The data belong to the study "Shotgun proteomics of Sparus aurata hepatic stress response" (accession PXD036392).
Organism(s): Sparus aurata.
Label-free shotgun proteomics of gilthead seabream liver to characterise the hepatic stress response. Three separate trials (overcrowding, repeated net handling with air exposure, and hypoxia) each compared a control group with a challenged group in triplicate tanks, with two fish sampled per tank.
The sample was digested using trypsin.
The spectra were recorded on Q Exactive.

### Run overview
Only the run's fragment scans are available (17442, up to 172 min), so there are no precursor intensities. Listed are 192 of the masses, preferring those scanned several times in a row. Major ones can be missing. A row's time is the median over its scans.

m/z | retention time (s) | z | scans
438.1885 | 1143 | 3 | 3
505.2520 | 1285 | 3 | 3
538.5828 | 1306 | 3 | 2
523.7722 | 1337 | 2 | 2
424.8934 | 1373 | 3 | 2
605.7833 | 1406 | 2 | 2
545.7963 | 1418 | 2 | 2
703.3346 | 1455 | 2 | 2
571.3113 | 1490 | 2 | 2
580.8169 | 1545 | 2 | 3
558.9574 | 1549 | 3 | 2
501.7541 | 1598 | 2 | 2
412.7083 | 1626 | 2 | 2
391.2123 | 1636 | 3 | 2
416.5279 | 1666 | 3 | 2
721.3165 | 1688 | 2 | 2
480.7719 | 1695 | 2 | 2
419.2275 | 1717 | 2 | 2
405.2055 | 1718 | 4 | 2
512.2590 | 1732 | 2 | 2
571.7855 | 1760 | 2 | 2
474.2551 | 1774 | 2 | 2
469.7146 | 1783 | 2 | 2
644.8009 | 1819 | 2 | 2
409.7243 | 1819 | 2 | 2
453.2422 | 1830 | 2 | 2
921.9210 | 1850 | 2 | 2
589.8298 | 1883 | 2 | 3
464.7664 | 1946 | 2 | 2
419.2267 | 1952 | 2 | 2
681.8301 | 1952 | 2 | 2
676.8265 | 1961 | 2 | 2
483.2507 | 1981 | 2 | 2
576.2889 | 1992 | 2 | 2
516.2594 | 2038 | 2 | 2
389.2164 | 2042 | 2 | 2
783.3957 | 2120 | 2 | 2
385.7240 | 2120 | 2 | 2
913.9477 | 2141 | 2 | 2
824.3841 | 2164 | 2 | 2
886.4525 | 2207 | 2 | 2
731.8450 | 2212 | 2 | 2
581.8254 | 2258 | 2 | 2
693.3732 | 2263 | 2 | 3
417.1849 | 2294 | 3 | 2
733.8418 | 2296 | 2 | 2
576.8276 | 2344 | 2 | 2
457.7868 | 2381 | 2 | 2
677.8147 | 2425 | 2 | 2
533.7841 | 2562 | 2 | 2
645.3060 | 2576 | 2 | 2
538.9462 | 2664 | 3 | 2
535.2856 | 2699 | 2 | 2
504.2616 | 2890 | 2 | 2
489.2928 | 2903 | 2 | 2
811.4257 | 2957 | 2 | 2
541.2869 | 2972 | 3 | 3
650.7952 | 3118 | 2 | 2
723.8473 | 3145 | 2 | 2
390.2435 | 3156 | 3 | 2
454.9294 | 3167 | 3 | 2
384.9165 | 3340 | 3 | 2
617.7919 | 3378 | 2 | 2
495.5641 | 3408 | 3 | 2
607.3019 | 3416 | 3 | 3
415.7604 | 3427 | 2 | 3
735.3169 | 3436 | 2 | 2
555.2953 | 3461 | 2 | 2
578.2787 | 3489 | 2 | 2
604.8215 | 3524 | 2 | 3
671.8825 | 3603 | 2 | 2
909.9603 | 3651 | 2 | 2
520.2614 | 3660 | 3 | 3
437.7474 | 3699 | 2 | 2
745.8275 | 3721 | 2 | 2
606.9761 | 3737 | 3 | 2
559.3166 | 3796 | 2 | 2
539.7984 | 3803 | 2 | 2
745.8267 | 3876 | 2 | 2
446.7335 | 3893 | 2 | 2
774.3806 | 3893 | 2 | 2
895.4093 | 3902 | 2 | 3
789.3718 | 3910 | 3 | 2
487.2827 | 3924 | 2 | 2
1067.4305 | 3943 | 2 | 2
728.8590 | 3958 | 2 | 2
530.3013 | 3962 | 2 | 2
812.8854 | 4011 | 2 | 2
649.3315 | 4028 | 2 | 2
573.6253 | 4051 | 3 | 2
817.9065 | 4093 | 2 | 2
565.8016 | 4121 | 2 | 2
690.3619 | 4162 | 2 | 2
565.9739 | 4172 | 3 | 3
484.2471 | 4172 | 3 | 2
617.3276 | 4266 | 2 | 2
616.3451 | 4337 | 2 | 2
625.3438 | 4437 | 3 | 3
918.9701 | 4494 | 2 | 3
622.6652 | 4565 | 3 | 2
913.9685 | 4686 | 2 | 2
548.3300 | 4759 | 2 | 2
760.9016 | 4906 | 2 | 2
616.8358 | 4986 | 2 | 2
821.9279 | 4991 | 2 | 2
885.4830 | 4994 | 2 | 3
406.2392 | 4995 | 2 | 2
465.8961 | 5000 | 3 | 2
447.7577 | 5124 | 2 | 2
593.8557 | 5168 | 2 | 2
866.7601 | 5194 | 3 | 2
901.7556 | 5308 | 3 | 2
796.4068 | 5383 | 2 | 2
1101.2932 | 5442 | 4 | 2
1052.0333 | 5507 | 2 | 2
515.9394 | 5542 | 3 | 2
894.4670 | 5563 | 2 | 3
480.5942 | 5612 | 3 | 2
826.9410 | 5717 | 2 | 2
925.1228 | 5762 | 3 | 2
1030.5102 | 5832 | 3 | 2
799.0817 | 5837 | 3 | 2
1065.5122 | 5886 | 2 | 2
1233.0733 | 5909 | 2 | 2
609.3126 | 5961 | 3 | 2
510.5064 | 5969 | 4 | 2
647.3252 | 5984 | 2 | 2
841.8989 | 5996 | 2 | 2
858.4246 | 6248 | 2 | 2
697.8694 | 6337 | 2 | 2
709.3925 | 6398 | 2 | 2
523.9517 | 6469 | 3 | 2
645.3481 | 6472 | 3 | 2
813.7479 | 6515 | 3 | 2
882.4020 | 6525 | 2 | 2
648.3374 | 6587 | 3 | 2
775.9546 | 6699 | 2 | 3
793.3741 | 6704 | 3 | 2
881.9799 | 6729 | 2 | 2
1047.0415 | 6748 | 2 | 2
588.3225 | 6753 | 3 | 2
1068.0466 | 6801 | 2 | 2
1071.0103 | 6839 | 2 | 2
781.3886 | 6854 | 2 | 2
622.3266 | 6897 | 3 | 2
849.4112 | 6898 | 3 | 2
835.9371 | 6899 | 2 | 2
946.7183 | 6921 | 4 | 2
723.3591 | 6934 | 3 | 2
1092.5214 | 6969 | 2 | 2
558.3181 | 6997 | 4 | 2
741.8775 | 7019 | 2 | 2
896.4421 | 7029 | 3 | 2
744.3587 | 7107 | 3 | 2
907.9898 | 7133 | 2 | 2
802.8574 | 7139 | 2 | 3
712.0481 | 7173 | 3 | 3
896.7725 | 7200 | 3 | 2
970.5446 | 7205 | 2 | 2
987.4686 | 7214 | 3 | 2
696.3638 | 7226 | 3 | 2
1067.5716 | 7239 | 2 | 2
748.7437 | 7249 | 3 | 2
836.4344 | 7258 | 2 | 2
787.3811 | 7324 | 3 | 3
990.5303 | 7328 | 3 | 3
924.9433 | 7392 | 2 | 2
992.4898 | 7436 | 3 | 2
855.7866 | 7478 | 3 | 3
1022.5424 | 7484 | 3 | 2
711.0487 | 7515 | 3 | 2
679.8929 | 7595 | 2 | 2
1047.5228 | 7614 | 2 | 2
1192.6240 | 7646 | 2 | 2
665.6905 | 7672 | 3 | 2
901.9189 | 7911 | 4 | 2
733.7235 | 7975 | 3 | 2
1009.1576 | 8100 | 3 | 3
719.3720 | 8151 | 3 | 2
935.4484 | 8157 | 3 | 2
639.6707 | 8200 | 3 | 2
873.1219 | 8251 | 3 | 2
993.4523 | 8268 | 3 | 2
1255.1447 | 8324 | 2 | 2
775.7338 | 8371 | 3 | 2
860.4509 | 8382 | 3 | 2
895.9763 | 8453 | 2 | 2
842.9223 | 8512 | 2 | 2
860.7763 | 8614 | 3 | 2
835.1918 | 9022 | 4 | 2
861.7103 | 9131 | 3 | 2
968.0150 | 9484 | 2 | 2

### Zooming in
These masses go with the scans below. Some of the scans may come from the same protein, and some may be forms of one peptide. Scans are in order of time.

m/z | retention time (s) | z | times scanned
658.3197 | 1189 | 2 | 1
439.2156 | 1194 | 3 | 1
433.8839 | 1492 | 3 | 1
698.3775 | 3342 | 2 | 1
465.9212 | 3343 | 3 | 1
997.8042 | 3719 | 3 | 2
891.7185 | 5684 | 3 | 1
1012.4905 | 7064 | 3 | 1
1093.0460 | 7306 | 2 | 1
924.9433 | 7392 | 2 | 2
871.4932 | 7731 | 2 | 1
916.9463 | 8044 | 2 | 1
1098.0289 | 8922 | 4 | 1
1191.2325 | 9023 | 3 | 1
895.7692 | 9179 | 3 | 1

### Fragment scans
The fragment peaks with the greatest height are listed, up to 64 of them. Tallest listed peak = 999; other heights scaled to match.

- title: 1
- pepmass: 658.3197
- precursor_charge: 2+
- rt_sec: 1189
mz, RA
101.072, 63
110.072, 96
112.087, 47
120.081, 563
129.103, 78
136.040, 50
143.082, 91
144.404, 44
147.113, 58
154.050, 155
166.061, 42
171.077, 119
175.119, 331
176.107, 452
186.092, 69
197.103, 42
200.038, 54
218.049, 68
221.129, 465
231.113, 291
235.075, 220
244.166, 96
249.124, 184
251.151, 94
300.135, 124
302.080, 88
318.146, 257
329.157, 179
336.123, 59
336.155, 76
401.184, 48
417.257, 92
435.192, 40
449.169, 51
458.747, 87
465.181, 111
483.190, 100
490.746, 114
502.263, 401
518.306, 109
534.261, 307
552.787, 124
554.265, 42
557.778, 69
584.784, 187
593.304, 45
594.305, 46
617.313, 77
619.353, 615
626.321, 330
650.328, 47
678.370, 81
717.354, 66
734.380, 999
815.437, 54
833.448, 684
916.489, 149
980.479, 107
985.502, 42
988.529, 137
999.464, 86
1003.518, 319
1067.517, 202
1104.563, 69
Candidate sequences: {"FTSM(+15.99)VDTTNKR": "99%"}
Source protein: Uncharacterized protein (LOC115574503, A0A671X3S2)
What each peak is: Imm-R-NH3 = 112.087; Imm-F = 120.081; y1 = 175.119; a2 = 221.129; b2-H2O = 231.113; int SM(+15.99) = 235.075; b2 = 249.124; b3-H2O = 318.146; int TSM(+15.99) = 336.123; b3 = 336.155; y3 = 417.257; int TSM(+15.99)V = 435.192; int SM(+15.99)VD = 449.169; y8-CH4SO++ = 458.747; b4-H2O = 465.181; b4 = 483.190; y8++ = 490.746; y9-CH4SO++ = 502.263; y4 = 518.306; y9++ = 534.261; y10-CH4SO++ = 552.787; y10++ = 584.784; y5 = 619.353; p-CH4SO++ = 626.321; y6-NH3 = 717.354; y6 = 734.380; y7-H2O = 815.437; y7 = 833.448; y8-CH4SO = 916.489; y8 = 980.479; y9-CH4SO = 1003.518; y9 = 1067.517; y10-CH4SO = 1104.563

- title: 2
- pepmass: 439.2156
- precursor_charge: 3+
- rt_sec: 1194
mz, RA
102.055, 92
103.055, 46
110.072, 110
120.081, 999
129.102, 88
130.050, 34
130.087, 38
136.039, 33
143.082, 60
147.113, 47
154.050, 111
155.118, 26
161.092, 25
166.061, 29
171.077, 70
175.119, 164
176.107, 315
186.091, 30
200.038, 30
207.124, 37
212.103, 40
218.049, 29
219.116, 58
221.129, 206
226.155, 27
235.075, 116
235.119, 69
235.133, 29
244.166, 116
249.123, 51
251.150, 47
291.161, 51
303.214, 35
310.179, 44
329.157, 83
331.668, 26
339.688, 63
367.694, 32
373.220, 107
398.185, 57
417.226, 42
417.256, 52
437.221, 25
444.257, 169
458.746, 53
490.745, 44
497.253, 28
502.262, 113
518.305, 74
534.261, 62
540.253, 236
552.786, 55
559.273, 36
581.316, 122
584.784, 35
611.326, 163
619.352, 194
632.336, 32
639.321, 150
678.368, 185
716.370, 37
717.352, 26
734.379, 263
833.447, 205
The same neutral mass as scan 1, at another charge and at about the same time. The peaks in common include that scan's y3, y4, y5, y6, y7, y8++, y9++ and y10++.
Candidate sequences: {"FTSM(+15.99)VDTTNKR": "99%"}
Source protein: Uncharacterized protein (LOC115574503, A0A671X3S2)
What each peak is: Imm-F = 120.081; y1 = 175.119; a2 = 221.129; int SM(+15.99) = 235.075; b2 = 249.123; y2 = 303.214; y5++ = 310.179; y6++ = 367.694; y7++ = 417.226; y3 = 417.256; y8-CH4SO++ = 458.746; y8++ = 490.745; y9-CH4SO++ = 502.262; y4 = 518.305; y9++ = 534.261; y10-CH4SO++ = 552.786; y10++ = 584.784; y5 = 619.352; y6-H2O = 716.370; y6-NH3 = 717.352; y6 = 734.379; y7 = 833.447
Probably co-isolated: GRDPNVPHAPTR/3 at m/z 439.57, with b3 = 329.157; y3 = 373.220; y4 = 444.257; b5 = 540.253; y5 = 581.316; b6 = 639.321; y6 = 678.368

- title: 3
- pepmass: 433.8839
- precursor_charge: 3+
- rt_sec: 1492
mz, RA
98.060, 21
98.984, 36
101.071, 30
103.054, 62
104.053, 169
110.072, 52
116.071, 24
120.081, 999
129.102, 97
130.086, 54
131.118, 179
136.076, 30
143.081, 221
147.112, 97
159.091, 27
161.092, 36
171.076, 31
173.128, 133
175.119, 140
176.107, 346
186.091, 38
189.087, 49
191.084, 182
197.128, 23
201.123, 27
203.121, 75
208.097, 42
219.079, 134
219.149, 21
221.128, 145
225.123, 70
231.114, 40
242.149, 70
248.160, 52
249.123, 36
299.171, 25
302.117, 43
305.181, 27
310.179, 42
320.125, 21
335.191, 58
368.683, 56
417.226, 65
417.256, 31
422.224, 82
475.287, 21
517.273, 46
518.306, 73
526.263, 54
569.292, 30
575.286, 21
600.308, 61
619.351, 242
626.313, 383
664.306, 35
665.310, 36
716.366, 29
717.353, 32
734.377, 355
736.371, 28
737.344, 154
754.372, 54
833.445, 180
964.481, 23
Against scan 1, the neutral mass is about 15.99 Da lighter. Shared peaks include scan 1's b2, y1, y3, y4, y5, y6 and y7. Shifted by that mass, divided by the ion's charge: that scan's y8 to 964.481, y9++ to 526.263.
Candidate sequences: {"FTSMVDTTNKR": "99%"}
Source protein: Uncharacterized protein (LOC115574503, A0A671X3S2)
What each peak is: Imm-M = 104.053; Imm-F = 120.081; int TS-CO = 161.092; int TS-H2O = 171.076; y1 = 175.119; int TS = 189.087; int SM-CO = 191.084; int SM = 219.079; a2 = 221.128; b2-H2O = 231.114; b2 = 249.123; int TSM-H2O = 302.117; y5++ = 310.179; int TSM = 320.125; y7++ = 417.226; y3 = 417.256; y4 = 518.306; y9++ = 526.263; y5 = 619.351; y6-H2O = 716.366; y6-NH3 = 717.353; y6 = 734.377; y7 = 833.445; y8 = 964.481

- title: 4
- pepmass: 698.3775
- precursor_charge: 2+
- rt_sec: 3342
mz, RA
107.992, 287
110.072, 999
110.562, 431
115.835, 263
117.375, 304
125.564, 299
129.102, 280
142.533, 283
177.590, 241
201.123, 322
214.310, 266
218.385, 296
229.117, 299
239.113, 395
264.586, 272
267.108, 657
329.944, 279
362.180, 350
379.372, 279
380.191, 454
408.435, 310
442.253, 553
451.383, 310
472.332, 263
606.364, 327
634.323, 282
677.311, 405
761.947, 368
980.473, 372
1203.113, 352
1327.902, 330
Candidate sequences: {"HEILLISAEQDK": "90%"}
Source protein: Vigilin (HDLBP, A0A671VJ82)
What each peak is: Imm-H = 110.072; y1-H2O = 129.102; a2 = 239.113; b2 = 267.108; b3-H2O = 362.180; b3 = 380.191; b5 = 606.364; y6 = 677.311

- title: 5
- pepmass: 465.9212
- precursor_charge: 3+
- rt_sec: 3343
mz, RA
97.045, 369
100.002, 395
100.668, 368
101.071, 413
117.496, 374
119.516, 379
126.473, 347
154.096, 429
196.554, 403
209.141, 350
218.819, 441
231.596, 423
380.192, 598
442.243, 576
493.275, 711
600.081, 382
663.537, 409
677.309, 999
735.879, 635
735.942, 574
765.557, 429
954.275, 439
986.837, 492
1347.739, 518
Candidate sequences: {"HEILLISAEQDK": "90%"}
Source protein: Vigilin (HDLBP, A0A671VJ82)
What each peak is: Imm-Q = 101.071; b3 = 380.192; b4 = 493.275; y6 = 677.309

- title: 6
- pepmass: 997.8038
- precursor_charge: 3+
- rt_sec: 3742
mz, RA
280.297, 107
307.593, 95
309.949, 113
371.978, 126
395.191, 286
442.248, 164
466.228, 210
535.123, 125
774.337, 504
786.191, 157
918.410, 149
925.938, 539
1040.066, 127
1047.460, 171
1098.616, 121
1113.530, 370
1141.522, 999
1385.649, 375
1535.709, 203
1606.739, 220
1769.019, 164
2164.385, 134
Candidate sequences: {"FPEREDPQAAPPAEAPIQENGEAN(+0.98)GEVK": "30%", "FPEREDPQAAPPAEAPIQEN(+0.98)GEANGEVK": "25%", "anything else": "45%"}
Positional isomers that this scan does not fully resolve.
Source protein: Vigilin (HDLBP, A0A671VJ82), if the peptide is right
What each peak is for the first candidate: int PPAE = 395.191; int PPAEA = 466.228; b6 = 774.337; y9 = 918.410; y18++ = 925.938; y10 = 1047.460; a10 = 1113.530; b10 = 1141.522; y13 = 1385.649; b14 = 1535.709; b15 = 1606.739

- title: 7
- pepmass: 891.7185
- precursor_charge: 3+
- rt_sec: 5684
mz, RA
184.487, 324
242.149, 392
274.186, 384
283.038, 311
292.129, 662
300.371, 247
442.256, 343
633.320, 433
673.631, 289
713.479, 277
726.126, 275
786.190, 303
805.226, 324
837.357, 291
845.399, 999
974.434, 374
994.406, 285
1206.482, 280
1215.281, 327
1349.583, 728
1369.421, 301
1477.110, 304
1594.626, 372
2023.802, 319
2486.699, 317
Candidate sequences: {"KN(+0.98)GNYC(+57.02)VLQMDPDYEPDETEVR": "75%", "KNGN(+0.98)YC(+57.02)VLQMDPDYEPDETEVR": "15%"}
Source protein: Bifunctional purine biosynthesis protein ATIC (ATIC, A0A671WYC6)
What each peak is for the first candidate: y2 = 274.186; y5 = 633.320; b7 = 837.357; y7 = 845.399; y8 = 974.434; y11 = 1349.583; b17-NH3 = 2023.802

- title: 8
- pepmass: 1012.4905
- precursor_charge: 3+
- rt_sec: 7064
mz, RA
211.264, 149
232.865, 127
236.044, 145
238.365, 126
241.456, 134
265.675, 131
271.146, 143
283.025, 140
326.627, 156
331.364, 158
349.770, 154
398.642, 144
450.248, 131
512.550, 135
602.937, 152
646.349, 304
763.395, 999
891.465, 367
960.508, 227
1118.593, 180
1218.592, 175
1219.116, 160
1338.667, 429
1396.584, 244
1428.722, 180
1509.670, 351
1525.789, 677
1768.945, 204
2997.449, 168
Candidate sequences: {"SIDDLDEEENHVLPPLEESQVTQELR at M+1": "60%", "anything else": "40%"}
Source protein: Acyl-CoA-binding domain-containing protein 5 (ACBD5, A0A671WJU3), if the peptide is right
What each peak is: y5 = 646.349; y13++ = 763.395; y8 = 960.508; y10 = 1218.592; b12 = 1396.584; y12 = 1428.722; b13 = 1509.670; y13 = 1525.789

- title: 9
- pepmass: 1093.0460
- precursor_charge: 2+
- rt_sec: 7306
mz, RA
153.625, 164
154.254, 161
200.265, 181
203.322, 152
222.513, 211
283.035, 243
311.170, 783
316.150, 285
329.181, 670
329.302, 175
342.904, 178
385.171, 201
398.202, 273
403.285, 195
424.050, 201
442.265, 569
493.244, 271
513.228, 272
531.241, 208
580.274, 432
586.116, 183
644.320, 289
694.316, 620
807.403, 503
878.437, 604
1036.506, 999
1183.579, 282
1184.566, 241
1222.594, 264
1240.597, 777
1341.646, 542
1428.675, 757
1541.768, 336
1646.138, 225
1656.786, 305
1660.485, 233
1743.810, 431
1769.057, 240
Candidate sequences: {"ISQISDLSTGFGTALNSMQSK": "99%"}
Source protein: Acyl-CoA-binding domain-containing protein 5 (ACBD5, A0A671WJU3)
What each peak is: b3-H2O = 311.170; int ISD = 316.150; b3 = 329.181; b4 = 442.265; y4 = 493.244; y5 = 580.274; b6 = 644.320; y6 = 694.316; y7 = 807.403; y8 = 878.437; y10 = 1036.506; y11 = 1183.579; y12-H2O = 1222.594; y12 = 1240.597; y13 = 1341.646; y14 = 1428.675; y15 = 1541.768; y16 = 1656.786; y17 = 1743.810

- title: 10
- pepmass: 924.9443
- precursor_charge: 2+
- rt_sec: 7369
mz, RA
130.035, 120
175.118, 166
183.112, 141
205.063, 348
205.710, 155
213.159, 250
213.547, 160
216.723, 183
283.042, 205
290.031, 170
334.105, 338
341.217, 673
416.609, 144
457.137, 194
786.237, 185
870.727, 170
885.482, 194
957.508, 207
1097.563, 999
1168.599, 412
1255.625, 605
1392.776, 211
Candidate sequences: {"GM(+15.99)EFLSAPDTYYVALR": "90%"}
Source protein: 4-hydroxyphenylpyruvate dioxygenase (hpda, A0A671TRB6)
What each peak is: y1 = 175.118; b2 = 205.063; b3 = 334.105; y7 = 885.482; y9 = 1097.563; y10 = 1168.599; y11 = 1255.625

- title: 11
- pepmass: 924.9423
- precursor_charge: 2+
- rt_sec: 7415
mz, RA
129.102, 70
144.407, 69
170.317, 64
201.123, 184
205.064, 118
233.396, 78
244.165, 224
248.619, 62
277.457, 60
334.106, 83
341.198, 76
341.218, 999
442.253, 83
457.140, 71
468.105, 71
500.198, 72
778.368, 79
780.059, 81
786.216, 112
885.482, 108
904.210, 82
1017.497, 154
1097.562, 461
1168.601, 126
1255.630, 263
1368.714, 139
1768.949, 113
Same precursor as scan 10. Shared peaks include that scan's b2, b3, y7, y9, y10 and y11.
Candidate sequences: {"GM(+15.99)EFLSAPDTYYVALR": "90%"}
Source protein: 4-hydroxyphenylpyruvate dioxygenase (hpda, A0A671TRB6)
What each peak is: b2 = 205.064; b3 = 334.106; y7 = 885.482; y9 = 1097.562; y10 = 1168.601; y11 = 1255.630; y12 = 1368.714

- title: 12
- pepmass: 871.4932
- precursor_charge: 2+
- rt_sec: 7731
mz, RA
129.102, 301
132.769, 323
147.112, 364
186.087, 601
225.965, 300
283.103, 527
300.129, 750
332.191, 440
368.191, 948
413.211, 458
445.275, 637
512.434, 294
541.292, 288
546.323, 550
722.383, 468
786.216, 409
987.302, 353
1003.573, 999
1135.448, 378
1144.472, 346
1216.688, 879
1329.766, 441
Candidate sequences: {"QGNIINVSSLVATIGQK": "99%"}
Source protein: 17-beta-hydroxysteroid dehydrogenase 14 (HSD17B14, A0A671X6V8)
What each peak is: y1-H2O = 129.102; y1 = 147.112; b2 = 186.087; b3-NH3 = 283.103; b3 = 300.129; y3 = 332.191; b4 = 413.211; y4 = 445.275; y5 = 546.323; b7-NH3 = 722.383; y10 = 1003.573; y12 = 1216.688; y13 = 1329.766

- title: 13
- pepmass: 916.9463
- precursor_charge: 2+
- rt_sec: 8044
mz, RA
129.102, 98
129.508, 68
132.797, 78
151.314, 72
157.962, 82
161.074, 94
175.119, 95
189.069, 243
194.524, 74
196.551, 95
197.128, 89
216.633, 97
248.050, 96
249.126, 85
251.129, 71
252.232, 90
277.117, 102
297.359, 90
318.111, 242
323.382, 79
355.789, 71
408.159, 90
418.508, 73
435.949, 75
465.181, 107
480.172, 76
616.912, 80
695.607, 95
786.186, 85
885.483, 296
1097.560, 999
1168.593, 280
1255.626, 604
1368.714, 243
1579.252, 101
Compared with scan 11, this peptide measures about 15.99 Da lighter. Recurring here: scan 11's y7, y9, y10, y11 and y12. Shifted by that mass: that scan's b2 to 189.069, b3 to 318.111.
Candidate sequences: {"GMEFLSAPDTYYVALR": "99%"}
Source protein: 4-hydroxyphenylpyruvate dioxygenase (hpda, A0A671TRB6)
What each peak is: a2 = 161.074; y1 = 175.119; b2 = 189.069; int EF = 277.117; b3 = 318.111; int MEF = 408.159; b4 = 465.181; y7 = 885.483; y9 = 1097.560; y10 = 1168.593; y11 = 1255.626; y12 = 1368.714

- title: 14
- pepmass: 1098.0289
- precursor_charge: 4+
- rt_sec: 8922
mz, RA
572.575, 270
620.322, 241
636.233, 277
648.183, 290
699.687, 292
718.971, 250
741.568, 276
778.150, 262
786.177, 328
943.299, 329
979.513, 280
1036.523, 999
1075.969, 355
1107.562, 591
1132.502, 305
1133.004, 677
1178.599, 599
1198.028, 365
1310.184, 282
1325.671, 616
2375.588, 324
Candidate sequences: {"KQNLEESEVTNSYFHDDNLMETVLNLFAAGTDTTATTLR": "60%", "anything else": "40%"}
Source protein: Uncharacterized protein (LOC115574503, A0A671X3S2), if the peptide is right
What each peak is: y9 = 979.513; y10 = 1036.523; b18++ = 1075.969; y11 = 1107.562; b19++ = 1132.502; b19++ iso1 = 1133.004; y12 = 1178.599; b20++ = 1198.028; y13 = 1325.671

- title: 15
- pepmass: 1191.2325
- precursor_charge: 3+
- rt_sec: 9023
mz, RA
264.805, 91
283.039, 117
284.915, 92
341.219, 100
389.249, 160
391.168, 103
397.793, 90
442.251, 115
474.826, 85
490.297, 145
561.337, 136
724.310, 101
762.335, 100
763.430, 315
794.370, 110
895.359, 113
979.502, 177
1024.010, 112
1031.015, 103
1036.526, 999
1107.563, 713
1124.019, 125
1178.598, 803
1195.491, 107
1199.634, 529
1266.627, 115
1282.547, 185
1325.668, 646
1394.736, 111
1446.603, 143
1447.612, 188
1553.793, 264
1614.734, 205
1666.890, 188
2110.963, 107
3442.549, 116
Candidate sequences: {"SEVTNSHFSDDNLMETVLNLFAAGTDTTATTLR": "90%"}
Source protein: a variant or close relative of Uncharacterized protein (LOC115574503, A0A671X3S2)
What each peak is: int LNL = 341.219; y3 = 389.249; y4 = 490.297; y5 = 561.337; y7 = 763.430; y9 = 979.502; y10 = 1036.526; y11 = 1107.563; b20++ = 1124.019; y12 = 1178.598; y13 = 1325.668; b13 = 1446.603; b13 iso1 = 1447.612

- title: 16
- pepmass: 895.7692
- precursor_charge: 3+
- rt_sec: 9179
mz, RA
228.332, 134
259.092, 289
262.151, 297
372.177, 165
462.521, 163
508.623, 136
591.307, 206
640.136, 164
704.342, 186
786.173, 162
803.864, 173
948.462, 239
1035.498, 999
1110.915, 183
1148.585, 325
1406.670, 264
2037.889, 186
Candidate sequences: {"EAIQHIVDELEEMISEDITLDSR": "90%"}
Source protein: Vigilin (HDLBP, A0A671VJ82)
What each peak is: int EE = 259.092; y2 = 262.151; int ELE = 372.177; y5 = 591.307; y8 = 948.462; b9 = 1035.498; b10 = 1148.585; b12 = 1406.670

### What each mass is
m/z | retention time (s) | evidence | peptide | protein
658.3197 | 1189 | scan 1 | FTSM(+15.99)VDTTNKR | Uncharacterized protein (A0A671X3S2)
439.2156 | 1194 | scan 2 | FTSM(+15.99)VDTTNKR | Uncharacterized protein (A0A671X3S2)
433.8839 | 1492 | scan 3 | FTSMVDTTNKR | Uncharacterized protein (A0A671X3S2)
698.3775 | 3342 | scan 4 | HEILLISAEQDK | HDLBP
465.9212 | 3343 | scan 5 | HEILLISAEQDK | HDLBP
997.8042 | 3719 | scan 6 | FPEREDPQAAPPAEAPIQENGEAN(+0.98)GEVK (only a guess) | HDLBP, if the peptide is right
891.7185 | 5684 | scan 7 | KN(+0.98)GNYC(+57.02)VLQMDPDYEPDETEVR (uncertain) | ATIC
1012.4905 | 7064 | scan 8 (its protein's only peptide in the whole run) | SIDDLDEEENHVLPPLEESQVTQELR at M+1 (uncertain) | ACBD5, if the peptide is right (rests on one peptide)
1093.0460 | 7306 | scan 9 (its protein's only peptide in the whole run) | ISQISDLSTGFGTALNSMQSK | ACBD5 (rests on one peptide)
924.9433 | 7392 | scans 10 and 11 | GM(+15.99)EFLSAPDTYYVALR | hpda
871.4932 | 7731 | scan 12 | QGNIINVSSLVATIGQK | HSD17B14
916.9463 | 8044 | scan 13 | GMEFLSAPDTYYVALR | hpda
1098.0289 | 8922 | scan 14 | KQNLEESEVTNSYFHDDNLMETVLNLFAAGTDTTATTLR (uncertain) | Uncharacterized protein (A0A671X3S2), if the peptide is right
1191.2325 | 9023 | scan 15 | SEVTNSHFSDDNLMETVLNLFAAGTDTTATTLR | a variant or close relative of Uncharacterized protein (A0A671X3S2)
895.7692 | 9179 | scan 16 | EAIQHIVDELEEMISEDITLDSR | HDLBP

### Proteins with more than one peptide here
- Scans 1, 2, 3 and 15: 2 peptides of Uncharacterized protein (LOC115574503, A0A671X3S2) or of its close relatives. Scan 14 may belong here too.
- Scans 4, 5 and 16: 2 peptides of Vigilin (HDLBP, A0A671VJ82). These scans cover residues 214-225 and 1116-1138 of its 1274 residues. Scan 6 may belong here too.